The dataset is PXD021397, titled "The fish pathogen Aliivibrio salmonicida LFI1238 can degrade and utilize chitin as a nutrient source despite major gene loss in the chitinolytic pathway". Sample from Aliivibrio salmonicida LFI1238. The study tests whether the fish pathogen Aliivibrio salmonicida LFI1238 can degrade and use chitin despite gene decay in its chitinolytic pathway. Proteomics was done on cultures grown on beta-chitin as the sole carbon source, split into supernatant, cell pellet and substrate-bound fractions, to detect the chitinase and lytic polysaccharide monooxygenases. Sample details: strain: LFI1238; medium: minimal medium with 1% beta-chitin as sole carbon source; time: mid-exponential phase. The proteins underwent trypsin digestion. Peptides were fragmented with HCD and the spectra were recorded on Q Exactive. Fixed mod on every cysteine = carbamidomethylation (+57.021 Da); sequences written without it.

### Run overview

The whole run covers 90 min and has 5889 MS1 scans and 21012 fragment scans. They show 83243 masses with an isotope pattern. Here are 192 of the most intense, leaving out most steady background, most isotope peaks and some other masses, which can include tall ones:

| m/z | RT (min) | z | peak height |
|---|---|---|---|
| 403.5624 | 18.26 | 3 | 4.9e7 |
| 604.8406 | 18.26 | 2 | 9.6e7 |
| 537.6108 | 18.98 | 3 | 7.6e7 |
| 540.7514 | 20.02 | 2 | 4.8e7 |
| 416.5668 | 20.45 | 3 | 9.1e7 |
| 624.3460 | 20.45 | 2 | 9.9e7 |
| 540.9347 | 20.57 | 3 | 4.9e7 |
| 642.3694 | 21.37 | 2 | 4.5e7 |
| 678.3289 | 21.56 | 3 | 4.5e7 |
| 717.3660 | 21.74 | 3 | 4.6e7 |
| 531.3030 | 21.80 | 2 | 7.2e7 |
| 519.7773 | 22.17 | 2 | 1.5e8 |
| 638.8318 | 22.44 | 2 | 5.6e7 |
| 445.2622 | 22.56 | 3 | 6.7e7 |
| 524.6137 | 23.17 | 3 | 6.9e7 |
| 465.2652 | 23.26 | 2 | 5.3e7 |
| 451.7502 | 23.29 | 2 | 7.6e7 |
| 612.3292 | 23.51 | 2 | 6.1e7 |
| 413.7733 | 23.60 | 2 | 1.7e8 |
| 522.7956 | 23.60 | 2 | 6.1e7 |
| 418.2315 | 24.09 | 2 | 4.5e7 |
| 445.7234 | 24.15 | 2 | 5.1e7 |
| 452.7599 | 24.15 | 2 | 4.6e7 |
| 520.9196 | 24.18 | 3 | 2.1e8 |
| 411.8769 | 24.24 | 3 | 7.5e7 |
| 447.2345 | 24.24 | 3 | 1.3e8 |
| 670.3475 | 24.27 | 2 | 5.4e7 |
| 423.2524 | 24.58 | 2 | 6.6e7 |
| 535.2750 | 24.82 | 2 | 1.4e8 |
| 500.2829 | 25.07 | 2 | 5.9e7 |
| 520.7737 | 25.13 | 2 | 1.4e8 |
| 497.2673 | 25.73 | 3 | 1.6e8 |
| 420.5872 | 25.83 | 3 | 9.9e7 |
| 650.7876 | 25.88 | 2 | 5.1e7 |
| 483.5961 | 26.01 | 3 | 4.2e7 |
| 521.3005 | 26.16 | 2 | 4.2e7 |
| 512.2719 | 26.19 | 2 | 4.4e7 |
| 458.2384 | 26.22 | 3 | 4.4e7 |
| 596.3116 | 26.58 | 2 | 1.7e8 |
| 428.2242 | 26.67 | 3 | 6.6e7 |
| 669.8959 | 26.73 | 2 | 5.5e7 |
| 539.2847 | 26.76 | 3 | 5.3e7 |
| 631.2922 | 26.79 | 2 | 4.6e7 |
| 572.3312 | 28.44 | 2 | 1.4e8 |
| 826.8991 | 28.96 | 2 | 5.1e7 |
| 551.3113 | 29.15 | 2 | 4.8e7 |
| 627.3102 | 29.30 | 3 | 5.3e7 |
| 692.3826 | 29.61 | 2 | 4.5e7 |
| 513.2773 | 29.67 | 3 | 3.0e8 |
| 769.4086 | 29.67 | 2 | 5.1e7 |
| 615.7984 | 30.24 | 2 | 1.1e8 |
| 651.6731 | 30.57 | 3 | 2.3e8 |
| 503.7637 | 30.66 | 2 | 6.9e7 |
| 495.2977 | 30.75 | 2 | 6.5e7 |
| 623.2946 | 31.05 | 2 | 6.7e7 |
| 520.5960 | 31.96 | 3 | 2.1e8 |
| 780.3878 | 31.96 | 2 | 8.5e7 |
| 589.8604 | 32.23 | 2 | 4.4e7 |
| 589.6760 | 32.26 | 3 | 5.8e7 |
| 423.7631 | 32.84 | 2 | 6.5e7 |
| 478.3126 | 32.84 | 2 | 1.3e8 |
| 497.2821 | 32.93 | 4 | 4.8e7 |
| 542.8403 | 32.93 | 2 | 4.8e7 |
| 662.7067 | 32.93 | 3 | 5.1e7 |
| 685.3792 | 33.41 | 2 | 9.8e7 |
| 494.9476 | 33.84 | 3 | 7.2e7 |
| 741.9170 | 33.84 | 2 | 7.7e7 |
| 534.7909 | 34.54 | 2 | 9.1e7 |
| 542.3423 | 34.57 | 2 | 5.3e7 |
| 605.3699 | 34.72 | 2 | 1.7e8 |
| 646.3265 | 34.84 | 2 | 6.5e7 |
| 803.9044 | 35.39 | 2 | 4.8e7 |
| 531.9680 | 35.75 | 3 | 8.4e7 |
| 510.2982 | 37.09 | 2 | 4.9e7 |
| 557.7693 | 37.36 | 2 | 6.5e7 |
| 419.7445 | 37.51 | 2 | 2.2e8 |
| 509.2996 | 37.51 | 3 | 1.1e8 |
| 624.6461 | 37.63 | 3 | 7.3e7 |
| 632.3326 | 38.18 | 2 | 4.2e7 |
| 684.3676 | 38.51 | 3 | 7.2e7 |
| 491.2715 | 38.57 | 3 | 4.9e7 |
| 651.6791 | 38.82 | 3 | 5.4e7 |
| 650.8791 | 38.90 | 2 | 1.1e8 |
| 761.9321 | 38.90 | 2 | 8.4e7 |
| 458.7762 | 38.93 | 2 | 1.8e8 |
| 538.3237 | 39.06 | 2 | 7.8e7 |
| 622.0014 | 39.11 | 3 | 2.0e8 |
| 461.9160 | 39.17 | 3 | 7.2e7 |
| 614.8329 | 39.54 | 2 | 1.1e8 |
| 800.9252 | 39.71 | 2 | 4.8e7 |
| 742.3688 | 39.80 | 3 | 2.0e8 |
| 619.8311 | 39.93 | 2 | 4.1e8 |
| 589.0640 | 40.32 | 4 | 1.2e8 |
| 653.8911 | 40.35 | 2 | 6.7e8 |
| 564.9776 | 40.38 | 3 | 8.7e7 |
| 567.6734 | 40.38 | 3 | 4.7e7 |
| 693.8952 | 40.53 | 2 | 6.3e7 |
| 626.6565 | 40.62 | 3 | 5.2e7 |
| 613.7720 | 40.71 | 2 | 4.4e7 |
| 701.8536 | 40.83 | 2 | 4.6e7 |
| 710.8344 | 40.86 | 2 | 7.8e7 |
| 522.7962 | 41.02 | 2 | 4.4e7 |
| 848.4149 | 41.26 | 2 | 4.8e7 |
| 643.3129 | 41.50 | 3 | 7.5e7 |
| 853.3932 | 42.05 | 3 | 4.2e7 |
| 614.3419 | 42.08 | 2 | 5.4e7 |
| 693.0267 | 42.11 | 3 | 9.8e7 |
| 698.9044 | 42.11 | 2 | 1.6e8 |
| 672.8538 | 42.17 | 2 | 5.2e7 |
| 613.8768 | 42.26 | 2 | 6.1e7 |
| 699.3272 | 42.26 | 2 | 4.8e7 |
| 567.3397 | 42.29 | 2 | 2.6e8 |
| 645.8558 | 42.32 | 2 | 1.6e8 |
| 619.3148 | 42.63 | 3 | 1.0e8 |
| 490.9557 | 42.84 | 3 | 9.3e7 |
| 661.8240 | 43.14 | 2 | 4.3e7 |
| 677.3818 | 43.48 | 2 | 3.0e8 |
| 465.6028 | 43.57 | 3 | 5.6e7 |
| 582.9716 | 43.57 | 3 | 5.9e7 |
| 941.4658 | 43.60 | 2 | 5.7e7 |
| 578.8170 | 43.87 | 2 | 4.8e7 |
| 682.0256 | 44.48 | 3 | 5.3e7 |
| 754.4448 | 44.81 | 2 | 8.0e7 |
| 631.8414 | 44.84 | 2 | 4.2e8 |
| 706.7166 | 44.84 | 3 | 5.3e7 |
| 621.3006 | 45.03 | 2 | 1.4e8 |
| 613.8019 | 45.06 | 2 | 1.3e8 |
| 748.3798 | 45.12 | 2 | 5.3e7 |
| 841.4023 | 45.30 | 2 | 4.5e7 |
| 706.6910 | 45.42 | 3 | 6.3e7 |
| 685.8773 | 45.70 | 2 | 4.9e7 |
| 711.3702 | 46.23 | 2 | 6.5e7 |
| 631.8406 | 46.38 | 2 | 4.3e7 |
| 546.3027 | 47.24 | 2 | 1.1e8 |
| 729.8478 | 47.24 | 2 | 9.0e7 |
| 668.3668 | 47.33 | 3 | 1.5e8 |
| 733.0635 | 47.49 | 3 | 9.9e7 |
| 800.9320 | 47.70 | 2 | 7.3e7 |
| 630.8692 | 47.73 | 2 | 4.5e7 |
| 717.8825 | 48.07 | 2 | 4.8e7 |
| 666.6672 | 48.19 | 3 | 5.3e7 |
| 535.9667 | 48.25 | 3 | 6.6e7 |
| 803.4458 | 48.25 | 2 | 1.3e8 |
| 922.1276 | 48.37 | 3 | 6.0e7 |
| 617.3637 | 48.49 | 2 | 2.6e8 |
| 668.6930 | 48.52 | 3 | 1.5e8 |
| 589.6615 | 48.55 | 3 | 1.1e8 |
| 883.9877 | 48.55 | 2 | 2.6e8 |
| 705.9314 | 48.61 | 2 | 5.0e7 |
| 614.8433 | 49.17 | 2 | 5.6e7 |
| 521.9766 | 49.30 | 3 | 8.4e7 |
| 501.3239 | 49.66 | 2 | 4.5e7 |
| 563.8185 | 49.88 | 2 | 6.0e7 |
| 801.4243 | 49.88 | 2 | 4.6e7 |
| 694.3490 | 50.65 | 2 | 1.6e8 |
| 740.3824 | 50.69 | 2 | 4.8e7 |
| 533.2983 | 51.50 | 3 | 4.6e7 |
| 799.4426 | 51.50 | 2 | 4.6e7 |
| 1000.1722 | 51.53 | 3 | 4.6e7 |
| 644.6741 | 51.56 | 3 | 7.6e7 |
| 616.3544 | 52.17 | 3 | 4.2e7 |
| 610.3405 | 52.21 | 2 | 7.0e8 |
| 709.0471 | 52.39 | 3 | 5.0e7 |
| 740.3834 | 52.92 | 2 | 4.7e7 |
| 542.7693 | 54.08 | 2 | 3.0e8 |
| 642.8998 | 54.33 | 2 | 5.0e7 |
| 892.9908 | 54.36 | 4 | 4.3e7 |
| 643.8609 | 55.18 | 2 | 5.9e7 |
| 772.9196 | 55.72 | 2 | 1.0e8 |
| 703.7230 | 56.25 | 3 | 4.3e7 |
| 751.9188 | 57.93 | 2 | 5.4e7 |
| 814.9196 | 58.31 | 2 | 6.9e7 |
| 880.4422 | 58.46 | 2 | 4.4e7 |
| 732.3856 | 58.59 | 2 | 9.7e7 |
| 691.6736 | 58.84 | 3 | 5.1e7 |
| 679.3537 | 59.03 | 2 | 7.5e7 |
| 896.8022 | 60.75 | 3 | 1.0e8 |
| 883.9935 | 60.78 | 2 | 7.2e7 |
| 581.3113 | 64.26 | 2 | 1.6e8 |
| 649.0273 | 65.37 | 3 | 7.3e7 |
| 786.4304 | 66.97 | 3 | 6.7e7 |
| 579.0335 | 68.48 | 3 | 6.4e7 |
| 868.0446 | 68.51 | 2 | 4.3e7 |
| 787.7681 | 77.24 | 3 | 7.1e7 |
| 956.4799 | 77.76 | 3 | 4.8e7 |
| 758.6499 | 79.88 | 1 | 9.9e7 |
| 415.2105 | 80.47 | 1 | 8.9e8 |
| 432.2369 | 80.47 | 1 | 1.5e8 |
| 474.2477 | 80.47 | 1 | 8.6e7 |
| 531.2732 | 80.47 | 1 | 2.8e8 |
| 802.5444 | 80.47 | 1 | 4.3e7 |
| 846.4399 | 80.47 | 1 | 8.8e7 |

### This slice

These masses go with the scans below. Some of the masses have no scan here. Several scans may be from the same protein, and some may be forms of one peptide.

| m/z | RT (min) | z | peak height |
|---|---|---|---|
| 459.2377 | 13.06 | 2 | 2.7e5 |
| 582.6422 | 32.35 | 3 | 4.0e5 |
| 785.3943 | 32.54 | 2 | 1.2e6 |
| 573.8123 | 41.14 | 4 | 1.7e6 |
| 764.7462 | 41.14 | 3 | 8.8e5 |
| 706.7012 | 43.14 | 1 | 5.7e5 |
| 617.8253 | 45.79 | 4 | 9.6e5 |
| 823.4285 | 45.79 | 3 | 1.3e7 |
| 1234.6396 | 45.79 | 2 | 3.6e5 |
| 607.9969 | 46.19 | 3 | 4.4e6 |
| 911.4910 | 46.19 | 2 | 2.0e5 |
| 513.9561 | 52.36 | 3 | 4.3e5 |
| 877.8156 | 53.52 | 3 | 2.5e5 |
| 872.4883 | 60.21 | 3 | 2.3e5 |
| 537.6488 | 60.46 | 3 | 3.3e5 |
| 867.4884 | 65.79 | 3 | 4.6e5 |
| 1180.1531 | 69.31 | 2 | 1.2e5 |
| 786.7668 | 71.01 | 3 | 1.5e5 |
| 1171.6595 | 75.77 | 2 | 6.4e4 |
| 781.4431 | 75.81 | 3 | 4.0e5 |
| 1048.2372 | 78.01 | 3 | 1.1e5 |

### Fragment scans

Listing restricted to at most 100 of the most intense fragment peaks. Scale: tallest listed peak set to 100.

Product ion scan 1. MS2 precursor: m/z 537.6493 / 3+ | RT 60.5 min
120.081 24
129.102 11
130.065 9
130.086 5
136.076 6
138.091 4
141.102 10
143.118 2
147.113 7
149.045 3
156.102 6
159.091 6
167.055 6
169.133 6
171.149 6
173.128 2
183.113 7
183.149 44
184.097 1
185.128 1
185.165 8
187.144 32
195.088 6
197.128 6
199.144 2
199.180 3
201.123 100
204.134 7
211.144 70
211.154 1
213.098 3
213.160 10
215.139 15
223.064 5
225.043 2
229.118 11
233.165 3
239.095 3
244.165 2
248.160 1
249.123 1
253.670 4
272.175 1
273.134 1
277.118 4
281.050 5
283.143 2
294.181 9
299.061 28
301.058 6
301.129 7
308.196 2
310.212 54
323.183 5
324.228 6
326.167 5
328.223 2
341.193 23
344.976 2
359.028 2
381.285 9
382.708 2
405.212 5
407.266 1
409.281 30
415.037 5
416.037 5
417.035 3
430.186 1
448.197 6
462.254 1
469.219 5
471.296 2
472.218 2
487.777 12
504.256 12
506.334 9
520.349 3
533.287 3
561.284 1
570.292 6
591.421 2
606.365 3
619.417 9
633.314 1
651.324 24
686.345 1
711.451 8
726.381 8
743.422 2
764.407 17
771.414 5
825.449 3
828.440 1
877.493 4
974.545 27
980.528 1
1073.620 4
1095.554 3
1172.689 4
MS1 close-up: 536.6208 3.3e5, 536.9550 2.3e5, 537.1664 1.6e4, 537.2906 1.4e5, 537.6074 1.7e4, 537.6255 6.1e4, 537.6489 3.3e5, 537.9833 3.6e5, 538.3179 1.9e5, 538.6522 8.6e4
Peptide matches:
1. DLPLVVPLLFYHGK [0.99]
Source protein: Transposase (VSAL_I0029, B6ENY2)
Fragment assignments: y1+ = 147.113 | y2+ = 204.134 | y3+ = 341.193 | y4+ = 504.256 | y5+ = 651.324 | y6+ = 764.407 | y6++ = 382.708 | y7+ = 877.493 | y8+ = 974.545 | y8++ = 487.777 | y9+ = 1073.620 | y10+ = 1172.689 | b2+ = 229.118 | b3+ = 326.167 | y1-H2O+ = 129.102 | y1-NH3+ = 130.086 | y3-H2O+ = 323.183 | a2+ = 201.123 | int(PLV) = 310.212 | int(LPL) = 324.228 | int(PLVV) = 409.281 | int(FYH) = 448.197 | int(PLLF) = 471.296 | int(PLVVP) = 506.334 | int(LFYH) = 561.284 | int(PLVVPL) = 619.417 | int(PLLFYH) = 771.414 | imm. F = 120.081 | imm. Y = 136.076

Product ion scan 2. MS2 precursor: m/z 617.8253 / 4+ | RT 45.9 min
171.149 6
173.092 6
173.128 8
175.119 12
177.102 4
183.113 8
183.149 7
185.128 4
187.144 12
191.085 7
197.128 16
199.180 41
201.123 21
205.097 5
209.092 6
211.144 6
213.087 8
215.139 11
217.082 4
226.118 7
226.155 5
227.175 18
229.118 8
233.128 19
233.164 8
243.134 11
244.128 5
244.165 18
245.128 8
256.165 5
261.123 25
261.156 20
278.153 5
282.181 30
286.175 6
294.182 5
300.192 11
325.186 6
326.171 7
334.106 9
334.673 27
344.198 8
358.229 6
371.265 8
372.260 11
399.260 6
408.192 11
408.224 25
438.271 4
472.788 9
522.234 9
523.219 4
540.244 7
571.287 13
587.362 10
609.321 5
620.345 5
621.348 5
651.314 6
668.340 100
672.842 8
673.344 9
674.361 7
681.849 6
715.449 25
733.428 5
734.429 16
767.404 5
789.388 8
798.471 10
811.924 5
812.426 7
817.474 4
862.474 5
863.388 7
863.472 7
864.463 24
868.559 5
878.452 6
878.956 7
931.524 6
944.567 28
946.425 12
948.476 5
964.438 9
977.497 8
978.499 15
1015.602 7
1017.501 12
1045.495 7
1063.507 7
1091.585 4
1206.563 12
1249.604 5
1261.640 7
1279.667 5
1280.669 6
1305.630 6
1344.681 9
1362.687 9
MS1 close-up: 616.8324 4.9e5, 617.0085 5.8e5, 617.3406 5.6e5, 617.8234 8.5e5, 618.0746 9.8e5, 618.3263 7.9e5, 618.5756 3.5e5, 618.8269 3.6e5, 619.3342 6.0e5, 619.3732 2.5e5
Peptide matches:
1. ISVVGIYRDEETLEPVPYFNK [0.99]
Source protein: Uracil phosphoribosyltransferase (upp, B6EJU2)
Fragment assignments: y2+ = 261.156 | y3+ = 408.224 | y4+ = 571.287 | y5+ = 668.340 | y5++ = 334.673 | y6+ = 767.404 | y7+ = 864.463 | b2+ = 201.123 | b3+ = 300.192 | b4+ = 399.260 | b11+ = 1261.640 | b12+ = 1362.687 | b12++ = 681.849 | y2-NH3+ = 244.128 | y5-NH3+ = 651.314 | b2-H2O+ = 183.113 | b3-H2O+ = 282.181 | b5-H2O+ = 438.271 | b12-H2O+ = 1344.681 | b12-H2O++ = 672.842 | a2+ = 173.128 | a4+ = 371.265 | int(SVV) = 286.175 | int(PVP) = 294.182 | int(EPV) = 326.171 | int(PYF) = 408.192 | int(PYFN) = 522.234 | b12-H2O++ iso1 = 673.344
Another precursor seems to contribute: AALDELTQIMK/2 at m/z 616.83, with b3+ = 256.165 | y2+ = 278.153 | y5+ = 620.345 | y6+ = 733.428 | y7+ = 862.474 | y8+ = 977.497

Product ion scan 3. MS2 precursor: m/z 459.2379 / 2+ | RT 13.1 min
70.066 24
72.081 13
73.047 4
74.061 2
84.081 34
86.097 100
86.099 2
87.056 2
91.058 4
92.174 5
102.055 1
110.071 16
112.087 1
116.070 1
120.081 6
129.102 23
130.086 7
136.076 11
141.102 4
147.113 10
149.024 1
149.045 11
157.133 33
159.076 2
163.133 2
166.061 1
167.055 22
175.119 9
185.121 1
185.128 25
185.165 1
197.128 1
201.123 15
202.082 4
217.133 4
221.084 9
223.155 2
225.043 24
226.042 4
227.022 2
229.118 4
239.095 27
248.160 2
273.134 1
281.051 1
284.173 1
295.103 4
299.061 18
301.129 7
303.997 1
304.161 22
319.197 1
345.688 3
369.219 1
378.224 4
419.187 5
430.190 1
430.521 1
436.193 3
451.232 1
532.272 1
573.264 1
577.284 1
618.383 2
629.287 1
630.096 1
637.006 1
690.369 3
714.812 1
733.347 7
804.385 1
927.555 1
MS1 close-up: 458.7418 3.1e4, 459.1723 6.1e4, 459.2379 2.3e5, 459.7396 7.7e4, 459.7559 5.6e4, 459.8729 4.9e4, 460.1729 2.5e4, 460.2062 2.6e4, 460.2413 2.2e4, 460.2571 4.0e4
Peptide matches:
1. LASNIDER [0.99]
Source protein: Uracil phosphoribosyltransferase (upp, B6EJU2)
Fragment assignments: y1+ = 175.119 | y2+ = 304.161 | y3+ = 419.187 | y4+ = 532.272 | y6+ = 733.347 | y7+ = 804.385 | b2+ = 185.128 | y5-NH3+ = 629.287 | a2+ = 157.133 | int(SNID) = 430.190 | imm. L/I = 86.097 | imm. N = 87.056 | imm. E = 102.055 | imm. R-NH3 = 112.087

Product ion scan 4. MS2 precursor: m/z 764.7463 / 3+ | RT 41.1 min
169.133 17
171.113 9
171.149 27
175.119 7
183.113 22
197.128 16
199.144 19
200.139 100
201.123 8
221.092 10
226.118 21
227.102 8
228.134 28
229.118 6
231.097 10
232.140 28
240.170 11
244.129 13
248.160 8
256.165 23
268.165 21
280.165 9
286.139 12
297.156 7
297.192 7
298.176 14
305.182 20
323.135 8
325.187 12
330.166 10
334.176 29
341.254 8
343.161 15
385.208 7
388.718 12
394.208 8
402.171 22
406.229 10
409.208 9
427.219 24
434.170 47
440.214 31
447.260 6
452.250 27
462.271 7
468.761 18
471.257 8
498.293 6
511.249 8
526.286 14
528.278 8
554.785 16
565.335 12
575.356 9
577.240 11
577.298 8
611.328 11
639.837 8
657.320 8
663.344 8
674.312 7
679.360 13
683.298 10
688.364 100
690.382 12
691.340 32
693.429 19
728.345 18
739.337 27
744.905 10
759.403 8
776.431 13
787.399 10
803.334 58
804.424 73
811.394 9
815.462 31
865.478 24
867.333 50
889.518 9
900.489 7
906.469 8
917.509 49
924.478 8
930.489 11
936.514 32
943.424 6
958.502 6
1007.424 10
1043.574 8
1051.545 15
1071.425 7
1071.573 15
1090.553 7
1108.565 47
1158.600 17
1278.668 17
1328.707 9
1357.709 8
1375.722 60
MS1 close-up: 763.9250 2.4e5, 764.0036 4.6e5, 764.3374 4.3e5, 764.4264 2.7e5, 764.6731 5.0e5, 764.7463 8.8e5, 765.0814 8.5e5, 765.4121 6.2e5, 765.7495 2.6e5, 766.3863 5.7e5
Peptide matches:
1. LNDKGYIIPGLGDAGDKIFGTK [0.99]
Source protein: Uracil phosphoribosyltransferase (upp, B6EJU2)
Fragment assignments: y2+ = 248.160 | y3+ = 305.182 | y4+ = 452.250 | y5+ = 565.335 | y6+ = 693.429 | y8+ = 865.478 | y9+ = 936.514 | y9++ = 468.761 | y10+ = 1051.545 | y11+ = 1108.565 | y11++ = 554.785 | y12++ = 611.328 | y13+ = 1278.668 | y13++ = 639.837 | y14+ = 1375.722 | y14++ = 688.364 | y15++ = 744.905 | b2+ = 228.134 | b3+ = 343.161 | b4+ = 471.257 | b5+ = 528.278 | b6+ = 691.340 | b7+ = 804.424 | b8+ = 917.509 | b10+ = 1071.573 | y11-H2O+ = 1090.553 | y14-H2O+ = 1357.709 | y14-H2O++ = 679.360 | b5-NH3+ = 511.249 | b6-NH3+ = 674.312 | b7-NH3+ = 787.399 | b8-NH3+ = 900.489 | a2+ = 200.139 | a6+ = 663.344 | a7+ = 776.431 | a8+ = 889.518 | int(GL) = 171.113 | int(GY) = 221.092 | int(DK) = 244.129 | int(IPG) = 268.165 | int(LGD) = 286.139 | int(PGLG) = 325.187 | int(GYI) = 334.176 | int(PGLGD) = 440.214 | int(GYII) = 447.260 | int(KGYI) = 462.271
Another precursor seems to contribute: VVGIDIDPQAITASK/2 at m/z 763.92, with b2+ = 199.144 | b3+ = 256.165 | y4+ = 406.229 | y8+ = 815.462 | y9+ = 930.489 | y10+ = 1043.574 | y11+ = 1158.600 | y13+ = 1328.707

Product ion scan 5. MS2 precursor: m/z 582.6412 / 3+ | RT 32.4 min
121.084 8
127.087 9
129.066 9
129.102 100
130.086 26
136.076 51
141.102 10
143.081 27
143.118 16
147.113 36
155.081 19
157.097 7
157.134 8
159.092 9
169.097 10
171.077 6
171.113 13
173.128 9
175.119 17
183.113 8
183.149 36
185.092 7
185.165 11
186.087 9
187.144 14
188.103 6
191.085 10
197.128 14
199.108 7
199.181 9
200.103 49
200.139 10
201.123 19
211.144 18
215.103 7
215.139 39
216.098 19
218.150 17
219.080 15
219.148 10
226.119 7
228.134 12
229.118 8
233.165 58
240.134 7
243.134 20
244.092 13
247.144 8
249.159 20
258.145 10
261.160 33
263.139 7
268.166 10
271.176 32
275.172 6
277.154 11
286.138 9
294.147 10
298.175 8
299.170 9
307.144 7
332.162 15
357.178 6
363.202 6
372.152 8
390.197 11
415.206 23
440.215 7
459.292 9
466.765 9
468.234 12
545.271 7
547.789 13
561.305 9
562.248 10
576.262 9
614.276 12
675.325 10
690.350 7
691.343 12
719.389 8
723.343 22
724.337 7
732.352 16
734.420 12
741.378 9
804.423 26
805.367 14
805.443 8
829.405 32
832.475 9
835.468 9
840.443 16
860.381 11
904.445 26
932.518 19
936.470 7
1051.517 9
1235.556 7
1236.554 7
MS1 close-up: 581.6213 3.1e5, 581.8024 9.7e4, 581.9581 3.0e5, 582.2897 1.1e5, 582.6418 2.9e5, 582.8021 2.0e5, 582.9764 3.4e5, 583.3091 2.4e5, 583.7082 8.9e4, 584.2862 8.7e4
Relative to scan 4, this peptide measures about 546.32 Da lighter. Shared peaks include scan 4's b2+, b6+ and b7+. Shifted by that mass: that scan's y6+ to 147.113 (y1+ here), y9+ to 390.197 (y4+ here), y11+ to 562.248 (y6+ here), y13+ to 732.352 (y8+ here), y14+ to 829.405 (y9+ here).
Peptide matches:
1. LNDKGYIIPGLGDAGDK [0.99]
Source protein: Uracil phosphoribosyltransferase (upp, B6EJU2)
Fragment assignments: y1+ = 147.113 | y4+ = 390.197 | y6+ = 562.248 | y7+ = 675.325 | y8+ = 732.352 | y9+ = 829.405 | y9++ = 415.206 | b2+ = 228.134 | b6+ = 691.343 | b7+ = 804.423 | y1-H2O+ = 129.102 | y1-NH3+ = 130.086 | a2+ = 200.139 | imm. Y = 136.076

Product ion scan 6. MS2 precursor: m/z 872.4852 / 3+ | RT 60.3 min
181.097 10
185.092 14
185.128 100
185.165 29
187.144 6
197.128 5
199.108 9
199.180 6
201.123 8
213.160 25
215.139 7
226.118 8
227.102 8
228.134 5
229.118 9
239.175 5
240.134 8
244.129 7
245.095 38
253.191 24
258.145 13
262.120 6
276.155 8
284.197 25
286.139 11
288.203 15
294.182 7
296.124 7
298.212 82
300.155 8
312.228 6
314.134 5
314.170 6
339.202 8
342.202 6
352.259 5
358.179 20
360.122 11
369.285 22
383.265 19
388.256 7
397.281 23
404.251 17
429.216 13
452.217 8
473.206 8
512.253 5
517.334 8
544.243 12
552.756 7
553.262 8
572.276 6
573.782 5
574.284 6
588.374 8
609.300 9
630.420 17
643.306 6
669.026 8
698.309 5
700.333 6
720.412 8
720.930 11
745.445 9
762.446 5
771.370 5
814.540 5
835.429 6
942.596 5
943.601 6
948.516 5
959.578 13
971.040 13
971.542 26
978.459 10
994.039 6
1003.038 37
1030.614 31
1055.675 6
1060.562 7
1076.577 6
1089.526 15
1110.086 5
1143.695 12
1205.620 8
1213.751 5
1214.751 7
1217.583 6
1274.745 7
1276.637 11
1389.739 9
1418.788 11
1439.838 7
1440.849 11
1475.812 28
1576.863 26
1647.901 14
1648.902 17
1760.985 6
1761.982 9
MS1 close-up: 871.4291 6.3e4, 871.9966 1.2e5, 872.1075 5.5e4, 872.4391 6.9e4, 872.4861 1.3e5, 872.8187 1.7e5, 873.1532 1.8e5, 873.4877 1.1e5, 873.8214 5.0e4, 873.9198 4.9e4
Peptide matches:
1. IALVVDPM[Oxidation]LATGGSMIATLDLLKEK [0.99]
Source protein: Uracil phosphoribosyltransferase (upp, B6EJU2)
Fragment assignments: y2+ = 276.155 | y3+ = 404.251 | y4+ = 517.334 | y5+ = 630.420 | y6+ = 745.445 | y8+ = 959.578 | y9+ = 1030.614 | y10+ = 1143.695 | y11+ = 1274.745 | y13+ = 1418.788 | y14+ = 1475.812 | y15+ = 1576.863 | y16+ = 1647.901 | y17+ = 1760.985 | y19++ = 1003.038 | y20++ = 1060.562 | y21++ = 1110.086 | b2+ = 185.128 | b3+ = 298.212 | b4+ = 397.281 | y2-H2O+ = 258.145 | y19-CH4SO++ = 971.040 | y19-H2O++ = 994.039 | a4+ = 369.285 | int(ALV) = 284.197 | int(LVV) = 312.228 | int(VVD) = 314.170 | int(LDL) = 342.202 | int(PM[Oxidation]L) = 358.179 | int(DPM[Oxidation]) = 360.122 | int(ALVV) = 383.265 | int(PM[Oxidation]LA) = 429.216 | int(DPM[Oxidation]L) = 473.206 | y19-CH4SO++ iso1 = 971.542 | y16+ iso1 = 1648.902 | y17+ iso1 = 1761.982

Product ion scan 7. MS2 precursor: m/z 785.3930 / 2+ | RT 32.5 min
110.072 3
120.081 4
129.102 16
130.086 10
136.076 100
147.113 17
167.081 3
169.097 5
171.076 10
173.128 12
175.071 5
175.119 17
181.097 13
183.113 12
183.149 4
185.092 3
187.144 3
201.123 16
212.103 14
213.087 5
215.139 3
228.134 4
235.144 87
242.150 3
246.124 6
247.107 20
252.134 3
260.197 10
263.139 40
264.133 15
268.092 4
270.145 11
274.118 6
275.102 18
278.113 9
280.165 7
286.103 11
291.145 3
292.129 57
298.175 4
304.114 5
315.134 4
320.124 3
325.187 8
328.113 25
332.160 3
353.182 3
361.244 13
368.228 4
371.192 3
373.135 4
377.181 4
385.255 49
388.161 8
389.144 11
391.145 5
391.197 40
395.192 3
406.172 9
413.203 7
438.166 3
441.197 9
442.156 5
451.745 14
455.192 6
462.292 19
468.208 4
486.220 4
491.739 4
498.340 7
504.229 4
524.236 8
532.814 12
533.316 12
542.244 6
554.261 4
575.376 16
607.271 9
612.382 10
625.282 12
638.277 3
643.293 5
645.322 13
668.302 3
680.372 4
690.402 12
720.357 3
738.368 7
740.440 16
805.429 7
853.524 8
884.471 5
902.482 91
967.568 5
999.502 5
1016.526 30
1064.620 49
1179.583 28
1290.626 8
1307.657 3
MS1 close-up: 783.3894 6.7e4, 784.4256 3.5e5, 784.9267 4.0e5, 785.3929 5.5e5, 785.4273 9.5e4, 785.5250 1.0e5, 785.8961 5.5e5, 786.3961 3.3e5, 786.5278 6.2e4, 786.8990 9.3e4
Peptide matches:
1. VYQYNPDDLTTIK [0.99]
Source protein: CENP-V/GFA domain-containing protein (VSAL_I1511, B6EL96)
Fragment assignments: y1+ = 147.113 | y2+ = 260.197 | y3+ = 361.244 | y4+ = 462.292 | y5+ = 575.376 | y6+ = 690.402 | y7+ = 805.429 | y8+ = 902.482 | y8++ = 451.745 | y9+ = 1016.526 | y10+ = 1179.583 | y11+ = 1307.657 | b2+ = 263.139 | b3+ = 391.197 | b4+ = 554.261 | b5+ = 668.302 | y1-H2O+ = 129.102 | y1-NH3+ = 130.086 | y8-H2O+ = 884.471 | y9-NH3+ = 999.502 | y11-NH3+ = 1290.626 | y11-H2O++ = 645.322 | a2+ = 235.144 | int(PD-CO) = 185.092 | int(LT-CO) = 187.144 | int(NP) = 212.103 | int(PD) = 213.087 | int(LT) = 215.139 | int(YQ-CO) = 264.133 | int(YN) = 278.113 | int(YQ) = 292.129 | int(PDD) = 328.113 | int(QYN) = 406.172 | int(PDDL) = 441.197 | int(NPDD) = 442.156 | int(YQY) = 455.192 | int(PDDLT) = 542.244 | int(PDDLTT) = 643.293 | imm. Y = 136.076

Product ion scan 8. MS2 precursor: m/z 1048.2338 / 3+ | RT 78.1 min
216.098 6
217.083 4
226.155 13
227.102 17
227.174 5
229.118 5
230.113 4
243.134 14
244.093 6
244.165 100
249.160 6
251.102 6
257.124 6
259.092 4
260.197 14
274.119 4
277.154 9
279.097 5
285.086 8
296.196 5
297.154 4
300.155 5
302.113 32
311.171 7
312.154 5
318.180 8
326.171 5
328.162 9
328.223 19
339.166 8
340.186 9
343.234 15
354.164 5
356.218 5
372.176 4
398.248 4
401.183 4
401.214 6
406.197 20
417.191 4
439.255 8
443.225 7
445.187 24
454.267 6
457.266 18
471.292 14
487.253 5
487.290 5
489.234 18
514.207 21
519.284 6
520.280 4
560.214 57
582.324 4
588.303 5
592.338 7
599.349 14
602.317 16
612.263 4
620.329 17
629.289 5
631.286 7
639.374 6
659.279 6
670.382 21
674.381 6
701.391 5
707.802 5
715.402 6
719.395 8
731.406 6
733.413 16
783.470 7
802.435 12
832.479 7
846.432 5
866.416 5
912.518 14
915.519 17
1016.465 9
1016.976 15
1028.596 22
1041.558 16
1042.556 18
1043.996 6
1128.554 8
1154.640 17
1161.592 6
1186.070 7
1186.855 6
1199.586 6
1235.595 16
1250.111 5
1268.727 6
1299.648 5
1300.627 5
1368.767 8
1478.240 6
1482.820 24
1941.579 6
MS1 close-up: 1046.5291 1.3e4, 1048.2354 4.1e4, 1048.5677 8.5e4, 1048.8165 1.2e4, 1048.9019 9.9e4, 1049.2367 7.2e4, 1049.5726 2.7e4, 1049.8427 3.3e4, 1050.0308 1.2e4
Peptide matches:
1. TLIEYLVTVGETQNVNTLLEELAQQVPK [0.99]
Source protein: Transposase (VSAL_I0029, B6ENY2)
Fragment assignments: y2+ = 244.165 | y3+ = 343.234 | y4+ = 471.292 | y5+ = 599.349 | y6+ = 670.382 | y7+ = 783.470 | y8+ = 912.518 | y9+ = 1041.558 | y10+ = 1154.640 | y12+ = 1368.767 | y13+ = 1482.820 | b3+ = 328.223 | b4+ = 457.266 | b5+ = 620.329 | b6+ = 733.413 | b7+ = 832.479 | y2-H2O+ = 226.155 | y4-NH3+ = 454.267 | y5-NH3+ = 582.324 | b4-H2O+ = 439.255 | b5-H2O+ = 602.317 | b6-H2O+ = 715.402 | b8-H2O+ = 915.519 | a5+ = 592.338 | precursor-NH3+++ = 1042.556 | int(NVN) = 328.162 | int(LEE-H2O) = 354.164 | int(LIE) = 356.218 | int(LEE) = 372.176 | int(IEY) = 406.197 | int(TQNV) = 443.225 | int(LIEY) = 519.284

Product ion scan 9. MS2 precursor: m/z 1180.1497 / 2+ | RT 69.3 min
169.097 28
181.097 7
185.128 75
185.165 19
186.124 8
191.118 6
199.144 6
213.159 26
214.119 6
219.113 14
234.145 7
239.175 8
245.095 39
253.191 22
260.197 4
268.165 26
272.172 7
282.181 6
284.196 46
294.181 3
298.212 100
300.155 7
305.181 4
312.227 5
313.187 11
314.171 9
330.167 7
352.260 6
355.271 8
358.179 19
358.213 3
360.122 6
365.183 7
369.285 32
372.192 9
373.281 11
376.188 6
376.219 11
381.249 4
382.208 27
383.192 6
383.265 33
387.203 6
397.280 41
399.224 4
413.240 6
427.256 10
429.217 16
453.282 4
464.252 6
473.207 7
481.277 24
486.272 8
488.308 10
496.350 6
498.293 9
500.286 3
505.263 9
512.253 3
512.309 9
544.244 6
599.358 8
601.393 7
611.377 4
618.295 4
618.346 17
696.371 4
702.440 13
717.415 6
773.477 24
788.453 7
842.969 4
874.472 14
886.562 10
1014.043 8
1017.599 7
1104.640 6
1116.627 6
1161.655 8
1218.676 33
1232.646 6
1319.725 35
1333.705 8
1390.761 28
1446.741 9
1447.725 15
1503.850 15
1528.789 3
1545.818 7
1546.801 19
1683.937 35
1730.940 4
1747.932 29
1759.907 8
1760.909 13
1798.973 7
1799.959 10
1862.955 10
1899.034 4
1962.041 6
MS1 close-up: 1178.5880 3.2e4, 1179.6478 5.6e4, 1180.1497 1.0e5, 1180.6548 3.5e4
Peptide matches:
1. IALVVDPM[Oxidation]LATGGSMIATLDLLK as its M+1 isotope [0.90]
Source protein: Uracil phosphoribosyltransferase (upp, B6EJU2)
Fragment assignments: y2+ = 260.197 | y3+ = 373.281 | y4+ = 488.308 | y5+ = 601.393 | y6+ = 702.440 | y7+ = 773.477 | y8+ = 886.562 | y9+ = 1017.599 | y10+ = 1104.640 | y11+ = 1161.655 | y12+ = 1218.676 | y13+ = 1319.725 | y14+ = 1390.761 | y15+ = 1503.850 | y17+ = 1747.932 | y17++ = 874.472 | y18+ = 1862.955 | y19+ = 1962.041 | b2+ = 185.128 | b3+ = 298.212 | b4+ = 397.280 | b5+ = 496.350 | b6+ = 611.377 | y3-H2O+ = 355.271 | y17-CH4SO+ = 1683.937 | y18-CH4SO+ = 1798.973 | a4+ = 369.285 | int(ALV) = 284.196 | int(LVV) = 312.227 | int(VVD) = 314.171 | int(TLD) = 330.167 | int(PM[Oxidation]L) = 358.179 | int(DPM[Oxidation]) = 360.122 | int(ALVV) = 383.265 | int(LVVD) = 427.256 | int(PM[Oxidation]LA) = 429.217 | int(DPM[Oxidation]L) = 473.207

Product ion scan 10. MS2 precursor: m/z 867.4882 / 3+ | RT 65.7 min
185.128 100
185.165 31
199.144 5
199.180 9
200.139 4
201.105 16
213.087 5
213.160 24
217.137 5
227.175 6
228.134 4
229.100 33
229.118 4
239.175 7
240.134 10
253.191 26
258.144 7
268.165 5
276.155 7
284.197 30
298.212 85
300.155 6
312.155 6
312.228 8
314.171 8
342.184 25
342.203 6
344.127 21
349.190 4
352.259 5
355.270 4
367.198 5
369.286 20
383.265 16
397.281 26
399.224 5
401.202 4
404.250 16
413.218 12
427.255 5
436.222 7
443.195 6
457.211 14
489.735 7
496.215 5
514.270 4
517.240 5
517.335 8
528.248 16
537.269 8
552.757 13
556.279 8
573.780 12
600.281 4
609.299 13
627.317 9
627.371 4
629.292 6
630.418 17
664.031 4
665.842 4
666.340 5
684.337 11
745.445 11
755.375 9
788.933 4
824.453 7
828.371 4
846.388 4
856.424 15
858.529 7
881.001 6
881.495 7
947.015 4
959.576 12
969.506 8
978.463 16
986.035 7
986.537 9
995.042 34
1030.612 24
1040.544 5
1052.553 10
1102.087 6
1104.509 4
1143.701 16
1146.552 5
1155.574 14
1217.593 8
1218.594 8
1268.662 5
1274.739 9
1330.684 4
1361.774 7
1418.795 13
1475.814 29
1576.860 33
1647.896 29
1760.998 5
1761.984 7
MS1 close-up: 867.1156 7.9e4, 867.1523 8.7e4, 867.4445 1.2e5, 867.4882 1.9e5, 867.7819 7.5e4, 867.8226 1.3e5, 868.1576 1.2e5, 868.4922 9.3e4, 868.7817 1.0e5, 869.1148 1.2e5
Peptide matches:
1. IALVVDPMLATGGSMIATLDLLKEK as its M+1 isotope [0.99]
Source protein: Uracil phosphoribosyltransferase (upp, B6EJU2)
Fragment assignments: y2+ = 276.155 | y3+ = 404.250 | y4+ = 517.335 | y5+ = 630.418 | y6+ = 745.445 | y7+ = 858.529 | y8+ = 959.576 | y9+ = 1030.612 | y10+ = 1143.701 | y11+ = 1274.739 | y12+ = 1361.774 | y13+ = 1418.795 | y14+ = 1475.814 | y15+ = 1576.860 | y15++ = 788.933 | y16+ = 1647.896 | y16++ = 824.453 | y17++ = 881.001 | y19++ = 995.042 | y20++ = 1052.553 | y21++ = 1102.087 | b2+ = 185.128 | b3+ = 298.212 | b4+ = 397.281 | y2-H2O+ = 258.144 | y19-H2O++ = 986.035 | y19-NH3++ = 986.537 | a4+ = 369.286 | int(LV-CO) = 185.165 | int(VV) = 199.144 | int(LL-CO) = 199.180 | int(PM-CO) = 201.105 | int(DP) = 213.087 | int(LV) = 213.160 | int(LL) = 227.175 | int(PM) = 229.100 | int(LD) = 229.118 | int(ALV) = 284.197 | int(VDP) = 312.155 | int(LVV) = 312.228 | int(VVD) = 314.171 | int(PML) = 342.184 | int(LDL) = 342.203 | int(DPM) = 344.127 | int(LLK) = 355.270 | int(ALVV) = 383.265 | int(ATLD) = 401.202 | int(LVVD) = 427.255 | int(VDPM) = 443.195 | int(DPML) = 457.211 | int(PMLAT) = 514.270 | y17++ iso1 = 881.495

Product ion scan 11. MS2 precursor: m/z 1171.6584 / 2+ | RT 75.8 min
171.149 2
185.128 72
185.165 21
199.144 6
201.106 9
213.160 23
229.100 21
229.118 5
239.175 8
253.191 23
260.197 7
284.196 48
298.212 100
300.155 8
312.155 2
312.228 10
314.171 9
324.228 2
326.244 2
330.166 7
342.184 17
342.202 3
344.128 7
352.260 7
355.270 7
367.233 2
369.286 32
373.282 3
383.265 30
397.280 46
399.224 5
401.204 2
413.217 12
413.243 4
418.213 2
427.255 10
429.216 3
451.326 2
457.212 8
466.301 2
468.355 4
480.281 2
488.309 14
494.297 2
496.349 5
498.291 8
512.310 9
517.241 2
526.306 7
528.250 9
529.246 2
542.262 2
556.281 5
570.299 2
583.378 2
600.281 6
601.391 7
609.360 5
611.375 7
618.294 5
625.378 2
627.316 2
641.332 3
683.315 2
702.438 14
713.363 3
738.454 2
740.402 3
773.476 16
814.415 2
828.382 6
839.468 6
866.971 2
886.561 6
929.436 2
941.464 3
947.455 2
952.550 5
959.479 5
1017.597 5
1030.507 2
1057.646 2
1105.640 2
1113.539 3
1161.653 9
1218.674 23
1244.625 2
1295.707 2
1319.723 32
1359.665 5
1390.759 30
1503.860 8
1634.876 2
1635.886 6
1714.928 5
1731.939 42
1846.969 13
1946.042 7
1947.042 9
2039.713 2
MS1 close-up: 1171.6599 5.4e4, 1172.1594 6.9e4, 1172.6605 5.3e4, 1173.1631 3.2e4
Relative to scan 6, the neutral mass is about 273.13 Da lighter. The peaks in common include scan 6's b2+, b3+ and b4+.
Peptide matches:
1. IALVVDPMLATGGSMIATLDLLK [0.99]
Source protein: Uracil phosphoribosyltransferase (upp, B6EJU2)
Fragment assignments: y2+ = 260.197 | y3+ = 373.282 | y4+ = 488.309 | y5+ = 601.391 | y6+ = 702.438 | y7+ = 773.476 | y8+ = 886.561 | y9+ = 1017.597 | y11+ = 1161.653 | y12+ = 1218.674 | y13+ = 1319.723 | y14+ = 1390.759 | y16+ = 1634.876 | y17+ = 1731.939 | y18+ = 1846.969 | y19+ = 1946.042 | b2+ = 185.128 | b3+ = 298.212 | b4+ = 397.280 | b5+ = 496.349 | b6+ = 611.375 | b8+ = 839.468 | b9+ = 952.550 | y3-H2O+ = 355.270 | y5-H2O+ = 583.378 | a4+ = 369.286 | a5+ = 468.355 | int(VV-CO) = 171.149 | int(LV-CO) = 185.165 | int(VV) = 199.144 | int(PM-CO) = 201.106 | int(LV) = 213.160 | int(PM) = 229.100 | int(LD) = 229.118 | int(ALV) = 284.196 | int(VDP) = 312.155 | int(LVV) = 312.228 | int(VVD) = 314.171 | int(TLD) = 330.166 | int(PML) = 342.184 | int(LDL) = 342.202 | int(DPM) = 344.128 | int(ALVV) = 383.265 | int(ATLD) = 401.204 | int(LVVD) = 427.255 | int(DPML) = 457.212 | y19+ iso1 = 1947.042

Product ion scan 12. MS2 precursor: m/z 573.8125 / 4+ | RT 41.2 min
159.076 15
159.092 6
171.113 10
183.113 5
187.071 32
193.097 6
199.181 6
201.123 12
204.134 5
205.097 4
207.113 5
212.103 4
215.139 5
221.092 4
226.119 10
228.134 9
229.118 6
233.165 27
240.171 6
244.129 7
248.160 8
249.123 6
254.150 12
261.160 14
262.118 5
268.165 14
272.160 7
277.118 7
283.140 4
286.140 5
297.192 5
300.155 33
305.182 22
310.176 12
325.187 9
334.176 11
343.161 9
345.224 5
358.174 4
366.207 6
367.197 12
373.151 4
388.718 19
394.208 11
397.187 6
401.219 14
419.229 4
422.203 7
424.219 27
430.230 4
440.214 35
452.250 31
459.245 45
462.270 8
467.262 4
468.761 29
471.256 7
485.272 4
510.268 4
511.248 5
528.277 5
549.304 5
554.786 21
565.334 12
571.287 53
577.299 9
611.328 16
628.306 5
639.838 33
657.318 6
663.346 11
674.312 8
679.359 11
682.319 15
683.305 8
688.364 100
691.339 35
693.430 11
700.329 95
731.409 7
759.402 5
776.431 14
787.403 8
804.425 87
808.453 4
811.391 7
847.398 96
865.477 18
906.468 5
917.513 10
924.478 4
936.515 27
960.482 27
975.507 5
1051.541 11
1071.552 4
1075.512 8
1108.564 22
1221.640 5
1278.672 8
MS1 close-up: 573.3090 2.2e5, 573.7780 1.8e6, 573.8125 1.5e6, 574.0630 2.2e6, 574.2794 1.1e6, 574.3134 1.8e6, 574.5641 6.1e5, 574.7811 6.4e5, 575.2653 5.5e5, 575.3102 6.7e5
Same neutral mass as scan 4, at another charge and at about the same time. The peaks in common include that scan's y9++, y10+, y11+, y11++, y12++, y13+, y13++ and y14++.
Peptide matches:
1. LNDKGYIIPGLGDAGDKIFGTK [0.99]
Source protein: Uracil phosphoribosyltransferase (upp, B6EJU2)
Fragment assignments: y2+ = 248.160 | y3+ = 305.182 | y4+ = 452.250 | y5+ = 565.334 | y6+ = 693.430 | y7+ = 808.453 | y8+ = 865.477 | y9+ = 936.515 | y9++ = 468.761 | y10+ = 1051.541 | y11+ = 1108.564 | y11++ = 554.786 | y12+ = 1221.640 | y12++ = 611.328 | y13+ = 1278.672 | y13++ = 639.838 | y14++ = 688.364 | y14+++ = 459.245 | b2+ = 228.134 | b3+ = 343.161 | b4+ = 471.256 | b5+ = 528.277 | b6+ = 691.339 | b7+ = 804.425 | b8+ = 917.513 | y14-H2O++ = 679.359 | b5-H2O+ = 510.268 | b5-NH3+ = 511.248 | b6-NH3+ = 674.312 | b7-NH3+ = 787.403 | a6+ = 663.346 | a7+ = 776.431 | int(GT) = 159.076 | int(GL) = 171.113 | int(DA) = 187.071 | int(GY-CO) = 193.097 | int(FG) = 205.097 | int(GY) = 221.092 | int(IF-CO) = 233.165 | int(DK) = 244.129 | int(IF) = 261.160 | int(IPG) = 268.165 | int(LGD) = 286.140 | int(PGLG) = 325.187 | int(GYI) = 334.176 | int(NDK) = 358.174 | int(IFGT) = 419.229 | int(PGLGD) = 440.214 | int(KGYI) = 462.270

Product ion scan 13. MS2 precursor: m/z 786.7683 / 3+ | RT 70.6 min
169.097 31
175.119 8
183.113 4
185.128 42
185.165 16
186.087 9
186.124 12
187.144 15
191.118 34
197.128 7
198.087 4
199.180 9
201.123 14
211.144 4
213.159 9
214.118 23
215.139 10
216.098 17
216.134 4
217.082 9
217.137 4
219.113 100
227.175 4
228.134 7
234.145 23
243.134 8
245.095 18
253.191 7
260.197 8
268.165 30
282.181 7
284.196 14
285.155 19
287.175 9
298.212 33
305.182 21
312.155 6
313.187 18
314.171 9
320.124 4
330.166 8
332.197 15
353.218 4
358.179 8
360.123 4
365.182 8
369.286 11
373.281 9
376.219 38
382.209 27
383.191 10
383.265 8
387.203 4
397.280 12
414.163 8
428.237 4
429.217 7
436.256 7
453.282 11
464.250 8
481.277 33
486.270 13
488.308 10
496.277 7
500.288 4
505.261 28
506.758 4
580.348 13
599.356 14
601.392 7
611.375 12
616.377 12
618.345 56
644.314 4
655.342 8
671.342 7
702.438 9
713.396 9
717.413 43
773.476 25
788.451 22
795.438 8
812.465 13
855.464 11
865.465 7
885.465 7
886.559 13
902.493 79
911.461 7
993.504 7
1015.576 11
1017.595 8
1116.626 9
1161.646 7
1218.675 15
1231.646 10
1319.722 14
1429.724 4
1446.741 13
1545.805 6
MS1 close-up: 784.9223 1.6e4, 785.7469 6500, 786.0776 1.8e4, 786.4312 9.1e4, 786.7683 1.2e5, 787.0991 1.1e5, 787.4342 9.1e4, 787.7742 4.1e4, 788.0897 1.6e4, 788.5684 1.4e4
Relative to scan 11, the neutral mass is about 15.98 Da heavier. Shared peaks include scan 11's y5+, y6+, y7+, y8+, y9+, y11+, y12+ and y13+. Shifted by that mass: that scan's b8+ to 855.464.
Peptide matches:
1. IALVVDPM[Oxidation]LATGGSMIATLDLLK [0.90]
Source protein: Uracil phosphoribosyltransferase (upp, B6EJU2)
Fragment assignments: y2+ = 260.197 | y3+ = 373.281 | y3++ = 187.144 | y4+ = 488.308 | y5+ = 601.392 | y6+ = 702.438 | y7+ = 773.476 | y8+ = 886.559 | y9+ = 1017.595 | y11+ = 1161.646 | y12+ = 1218.675 | y13+ = 1319.722 | b2+ = 185.128 | b3+ = 298.212 | b4+ = 397.280 | b6+ = 611.375 | b8+ = 855.464 | y17-H2O++ = 865.465 | a4+ = 369.286
Another precursor seems to contribute: FALPAVNVVNTDTINAVLEAASK/3 at m/z 786.43, with b2+ = 219.113 | y2+ = 234.145 | y3+ = 305.182 | b3+ = 332.197 | y4+ = 376.219 | b5+ = 500.288 | y5+ = 505.261 | b6+ = 599.356 | y6+ = 618.345 | b7+ = 713.396 | y7+ = 717.413 | y8+ = 788.451 | b8+ = 812.465 | y9+ = 902.493 | y10+ = 1015.576 | y11+ = 1116.626 | y12+ = 1231.646 | y14+ = 1446.741 | y15+ = 1545.805

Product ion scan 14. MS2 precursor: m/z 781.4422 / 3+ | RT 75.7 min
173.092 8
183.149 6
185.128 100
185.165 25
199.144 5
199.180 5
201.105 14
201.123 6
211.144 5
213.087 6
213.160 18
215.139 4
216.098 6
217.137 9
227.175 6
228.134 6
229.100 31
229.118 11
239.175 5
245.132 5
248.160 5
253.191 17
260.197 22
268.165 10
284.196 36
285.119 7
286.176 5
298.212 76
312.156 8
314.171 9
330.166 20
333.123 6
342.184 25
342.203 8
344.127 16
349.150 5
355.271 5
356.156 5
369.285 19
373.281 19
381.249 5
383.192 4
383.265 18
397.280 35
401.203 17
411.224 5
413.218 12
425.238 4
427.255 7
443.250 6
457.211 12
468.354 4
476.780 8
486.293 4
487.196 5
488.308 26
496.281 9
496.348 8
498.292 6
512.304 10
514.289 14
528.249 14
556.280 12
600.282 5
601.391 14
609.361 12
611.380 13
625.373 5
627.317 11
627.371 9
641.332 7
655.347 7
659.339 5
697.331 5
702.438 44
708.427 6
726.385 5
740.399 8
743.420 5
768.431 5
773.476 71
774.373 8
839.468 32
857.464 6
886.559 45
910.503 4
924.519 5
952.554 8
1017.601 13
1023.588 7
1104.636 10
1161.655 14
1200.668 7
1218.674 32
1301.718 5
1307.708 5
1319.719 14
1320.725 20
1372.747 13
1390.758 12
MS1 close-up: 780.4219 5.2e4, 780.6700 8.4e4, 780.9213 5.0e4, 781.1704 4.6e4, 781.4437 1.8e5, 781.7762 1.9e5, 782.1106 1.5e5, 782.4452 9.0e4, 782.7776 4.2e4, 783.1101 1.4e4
Same neutral mass as scan 11, in a different charge state and at about the same time. Shared peaks include that scan's y6+, y7+, y8+, y9+, y11+, y12+, y13+ and y14+.
Peptide matches:
1. IALVVDPMLATGGSMIATLDLLK [0.99]
Source protein: Uracil phosphoribosyltransferase (upp, B6EJU2)
Fragment assignments: y2+ = 260.197 | y3+ = 373.281 | y4+ = 488.308 | y5+ = 601.391 | y6+ = 702.438 | y7+ = 773.476 | y8+ = 886.559 | y9+ = 1017.601 | y10+ = 1104.636 | y11+ = 1161.655 | y12+ = 1218.674 | y13+ = 1319.719 | y14+ = 1390.758 | b2+ = 185.128 | b3+ = 298.212 | b4+ = 397.280 | b5+ = 496.348 | b6+ = 611.380 | b7+ = 708.427 | b8+ = 839.468 | b9+ = 952.554 | b10+ = 1023.588 | y3-H2O+ = 355.271 | y12-H2O+ = 1200.668 | y13-H2O+ = 1301.718 | y14-H2O+ = 1372.747 | y15-H2O++ = 743.420 | y17-H2O++ = 857.464 | b14-H2O+ = 1307.708 | a4+ = 369.285 | a5+ = 468.354 | int(AT) = 173.092 | int(LV-CO) = 185.165 | int(VV) = 199.144 | int(LL-CO) = 199.180 | int(PM-CO) = 201.105 | int(LD-CO) = 201.123 | int(DP) = 213.087 | int(LV) = 213.160 | int(TL) = 215.139 | int(TGG) = 216.098 | int(ML-CO) = 217.137 | int(LL) = 227.175 | int(PM) = 229.100 | int(LD) = 229.118 | int(ML) = 245.132 | int(LAT-H2O) = 268.165 | int(ALV) = 284.196 | int(LAT) = 286.176 | int(VDP) = 312.156 | int(VVD) = 314.171 | int(TLD) = 330.166 | int(GGSM) = 333.123 | int(PML) = 342.184 | int(LDL) = 342.203 | int(DPM) = 344.127 | int(ALVV) = 383.265 | int(ATLD) = 401.203 | int(VVDP) = 411.224 | int(PMLA) = 413.218 | int(LVVD) = 427.255 | int(TLDL) = 443.250 | int(DPML) = 457.211 | y13+ iso1 = 1320.725

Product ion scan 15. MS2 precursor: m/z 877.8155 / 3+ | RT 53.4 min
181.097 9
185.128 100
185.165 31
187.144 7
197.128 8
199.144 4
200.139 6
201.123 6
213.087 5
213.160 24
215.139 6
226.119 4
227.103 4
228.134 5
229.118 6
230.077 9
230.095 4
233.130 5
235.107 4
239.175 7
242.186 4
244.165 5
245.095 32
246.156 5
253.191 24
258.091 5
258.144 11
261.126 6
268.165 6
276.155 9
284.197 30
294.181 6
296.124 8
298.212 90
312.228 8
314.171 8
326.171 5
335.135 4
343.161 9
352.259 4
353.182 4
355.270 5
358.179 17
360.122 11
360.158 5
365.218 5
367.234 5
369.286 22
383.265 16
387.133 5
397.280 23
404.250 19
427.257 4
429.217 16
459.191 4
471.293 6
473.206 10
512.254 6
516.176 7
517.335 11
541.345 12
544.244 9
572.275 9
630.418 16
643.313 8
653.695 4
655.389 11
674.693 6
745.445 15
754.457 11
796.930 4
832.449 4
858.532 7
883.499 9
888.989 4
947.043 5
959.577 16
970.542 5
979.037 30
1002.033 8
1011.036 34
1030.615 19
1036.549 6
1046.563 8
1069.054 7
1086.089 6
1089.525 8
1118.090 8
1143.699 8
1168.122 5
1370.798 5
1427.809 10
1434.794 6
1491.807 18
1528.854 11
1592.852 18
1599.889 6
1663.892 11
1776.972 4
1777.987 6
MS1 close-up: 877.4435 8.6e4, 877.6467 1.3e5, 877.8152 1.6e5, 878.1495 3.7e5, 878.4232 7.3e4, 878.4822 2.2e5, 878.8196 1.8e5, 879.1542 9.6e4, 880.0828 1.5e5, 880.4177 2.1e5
Compared with scan 6, the neutral mass is about 15.99 Da heavier. The peaks in common include scan 6's y2+, y3+, y4+, y5+, y6+, y8+, y9+ and y10+. Moved by the same mass: scan 6's y13+ to 1434.794, y14+ to 1491.807, y15+ to 1592.852, y16+ to 1663.892, y17+ to 1776.972.
Peptide matches:
1. IALVVDPM[Oxidation]LATGGSM[Oxidation]IATLDLLKEK [0.99]
Source protein: Uracil phosphoribosyltransferase (upp, B6EJU2)
Fragment assignments: y2+ = 276.155 | y3+ = 404.250 | y4+ = 517.335 | y5+ = 630.418 | y6+ = 745.445 | y7+ = 858.532 | y8+ = 959.577 | y9+ = 1030.615 | y10+ = 1143.699 | y13+ = 1434.794 | y14+ = 1491.807 | y15+ = 1592.852 | y15++ = 796.930 | y16+ = 1663.892 | y16++ = 832.449 | y17+ = 1776.972 | y17++ = 888.989 | y19++ = 1011.036 | y21++ = 1118.090 | b2+ = 185.128 | b3+ = 298.212 | b4+ = 397.280 | y2-H2O+ = 258.144 | y14-CH4SO+ = 1427.809 | y15-CH4SO+ = 1528.854 | y16-CH4SO+ = 1599.889 | y19-CH4SO++ = 979.037 | y19-H2O++ = 1002.033 | y21-CH4SO++ = 1086.089 | a4+ = 369.286 | int(LV-CO) = 185.165 | int(TL-CO) = 187.144 | int(TL-H2O) = 197.128 | int(VV) = 199.144 | int(LD-CO) = 201.123 | int(DP) = 213.087 | int(LV) = 213.160 | int(TL) = 215.139 | int(LD) = 229.118 | int(M[Oxidation]L-CO) = 233.130 | int(LK) = 242.186 | int(PM[Oxidation]) = 245.095 | int(M[Oxidation]L) = 261.126 | int(ALV) = 284.197 | int(LVV) = 312.228 | int(VVD) = 314.171 | int(LLK) = 355.270 | int(PM[Oxidation]L) = 358.179 | int(DPM[Oxidation]) = 360.122 | int(ALVV) = 383.265 | int(LVVD) = 427.257 | int(PM[Oxidation]LA) = 429.217 | int(VDPM[Oxidation]) = 459.191 | int(DPM[Oxidation]L) = 473.206 | y17+ iso1 = 1777.987

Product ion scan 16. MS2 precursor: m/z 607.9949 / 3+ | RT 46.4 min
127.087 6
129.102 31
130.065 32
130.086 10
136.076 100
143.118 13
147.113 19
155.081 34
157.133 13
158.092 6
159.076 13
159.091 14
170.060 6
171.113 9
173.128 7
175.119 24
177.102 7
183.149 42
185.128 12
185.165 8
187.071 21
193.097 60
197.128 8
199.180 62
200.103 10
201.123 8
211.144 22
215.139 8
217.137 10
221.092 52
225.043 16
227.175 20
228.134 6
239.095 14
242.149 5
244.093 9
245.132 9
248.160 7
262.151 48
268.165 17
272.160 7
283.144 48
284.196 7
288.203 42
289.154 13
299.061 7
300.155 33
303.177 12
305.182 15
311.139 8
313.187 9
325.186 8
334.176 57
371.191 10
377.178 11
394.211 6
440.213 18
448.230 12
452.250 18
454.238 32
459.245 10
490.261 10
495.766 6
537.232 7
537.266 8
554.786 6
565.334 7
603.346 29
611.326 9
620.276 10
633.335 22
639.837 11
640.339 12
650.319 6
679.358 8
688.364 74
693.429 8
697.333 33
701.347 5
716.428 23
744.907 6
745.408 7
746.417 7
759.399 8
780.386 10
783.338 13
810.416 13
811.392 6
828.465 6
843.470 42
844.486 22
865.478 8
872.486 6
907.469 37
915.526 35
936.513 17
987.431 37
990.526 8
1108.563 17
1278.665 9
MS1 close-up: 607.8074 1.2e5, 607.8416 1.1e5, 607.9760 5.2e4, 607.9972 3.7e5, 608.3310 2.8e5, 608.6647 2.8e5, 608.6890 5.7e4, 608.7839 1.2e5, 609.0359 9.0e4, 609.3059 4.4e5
Relative to scan 4, this peptide measures about 470.25 Da lighter. Shared peaks include that scan's y9+, y11+, y11++, y12++, y13+, y13++, y14++ and y15++. Moved by the same mass: that scan's b6+ to 221.092 (b2+ here), b7+ to 334.176 (b3+ here).
Peptide matches:
1. GYIIPGLGDAGDKIFGTK [0.99]
Source protein: Uracil phosphoribosyltransferase (upp, B6EJU2)
Fragment assignments: y1+ = 147.113 | y2+ = 248.160 | y3+ = 305.182 | y4+ = 452.250 | y5+ = 565.334 | y6+ = 693.429 | y8+ = 865.478 | y9+ = 936.513 | y11+ = 1108.563 | y11++ = 554.786 | y12++ = 611.326 | y13+ = 1278.665 | y13++ = 639.837 | y14++ = 688.364 | y15++ = 744.907 | b2+ = 221.092 | b3+ = 334.176 | b15++ = 759.399 | y1-H2O+ = 129.102 | y1-NH3+ = 130.086 | y14-H2O++ = 679.358 | a2+ = 193.097 | int(GLG) = 228.134 | int(GDA) = 244.093 | int(IPG) = 268.165 | int(PGLG) = 325.186 | int(PGLGD) = 440.213 | imm. Y = 136.076 | y13++ iso1 = 640.339 | y15++ iso1 = 745.408
Another precursor seems to contribute: LLGFGYDWSR/2 at m/z 607.30, with y1+ = 175.119 | b2+ = 227.175 | y2+ = 262.151 | b3+ = 284.196 | y3+ = 448.230 | y6+ = 783.338 | y8+ = 987.431

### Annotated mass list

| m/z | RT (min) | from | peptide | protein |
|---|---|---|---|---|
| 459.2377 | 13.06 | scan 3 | LASNIDER | upp |
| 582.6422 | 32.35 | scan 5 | LNDKGYIIPGLGDAGDK | upp |
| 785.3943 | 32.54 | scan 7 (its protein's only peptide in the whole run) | VYQYNPDDLTTIK | CENP-V/GFA domain-containing protein (B6EL96) (rests on one peptide) |
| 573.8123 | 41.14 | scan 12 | LNDKGYIIPGLGDAGDKIFGTK | upp |
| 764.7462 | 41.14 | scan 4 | LNDKGYIIPGLGDAGDKIFGTK | upp |
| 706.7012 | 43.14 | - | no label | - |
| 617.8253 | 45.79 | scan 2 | ISVVGIYRDEETLEPVPYFNK | upp |
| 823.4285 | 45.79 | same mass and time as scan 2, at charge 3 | ISVVGIYRDEETLEPVPYFNK | upp |
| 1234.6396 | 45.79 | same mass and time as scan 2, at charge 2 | ISVVGIYRDEETLEPVPYFNK | upp |
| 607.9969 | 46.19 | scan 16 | GYIIPGLGDAGDKIFGTK | upp |
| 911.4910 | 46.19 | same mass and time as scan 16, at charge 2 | GYIIPGLGDAGDKIFGTK | upp |
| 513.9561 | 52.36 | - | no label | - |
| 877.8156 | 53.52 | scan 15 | IALVVDPM[Oxidation]LATGGSM[Oxidation]IATLDLLKEK | upp |
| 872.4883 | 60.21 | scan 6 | IALVVDPM[Oxidation]LATGGSMIATLDLLKEK | upp |
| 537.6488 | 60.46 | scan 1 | DLPLVVPLLFYHGK | Transposase (B6ENY2) |
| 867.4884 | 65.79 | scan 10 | IALVVDPMLATGGSMIATLDLLKEK as its M+1 isotope | upp |
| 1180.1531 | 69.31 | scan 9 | IALVVDPM[Oxidation]LATGGSMIATLDLLK as its M+1 isotope | upp |
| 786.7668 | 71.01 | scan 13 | IALVVDPM[Oxidation]LATGGSMIATLDLLK | upp |
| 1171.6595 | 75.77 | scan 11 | IALVVDPMLATGGSMIATLDLLK | upp |
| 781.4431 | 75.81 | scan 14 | IALVVDPMLATGGSMIATLDLLK | upp |
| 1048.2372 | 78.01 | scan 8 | TLIEYLVTVGETQNVNTLLEELAQQVPK | Transposase (B6ENY2) |

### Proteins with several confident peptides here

- Scans 1 and 8: 2 peptides of Transposase (VSAL_I0029, B6ENY2). These scans cover residues 113-126 and 211-238 of its 320 residues.
- Scans 2, 3, 4, 5, 6, 9, 10, 11, 12, 13, 14, 15 and 16: 7 peptides of Uracil phosphoribosyltransferase (upp, B6EJU2). These scans cover residues 96-149 and 187-208 of its 208 residues.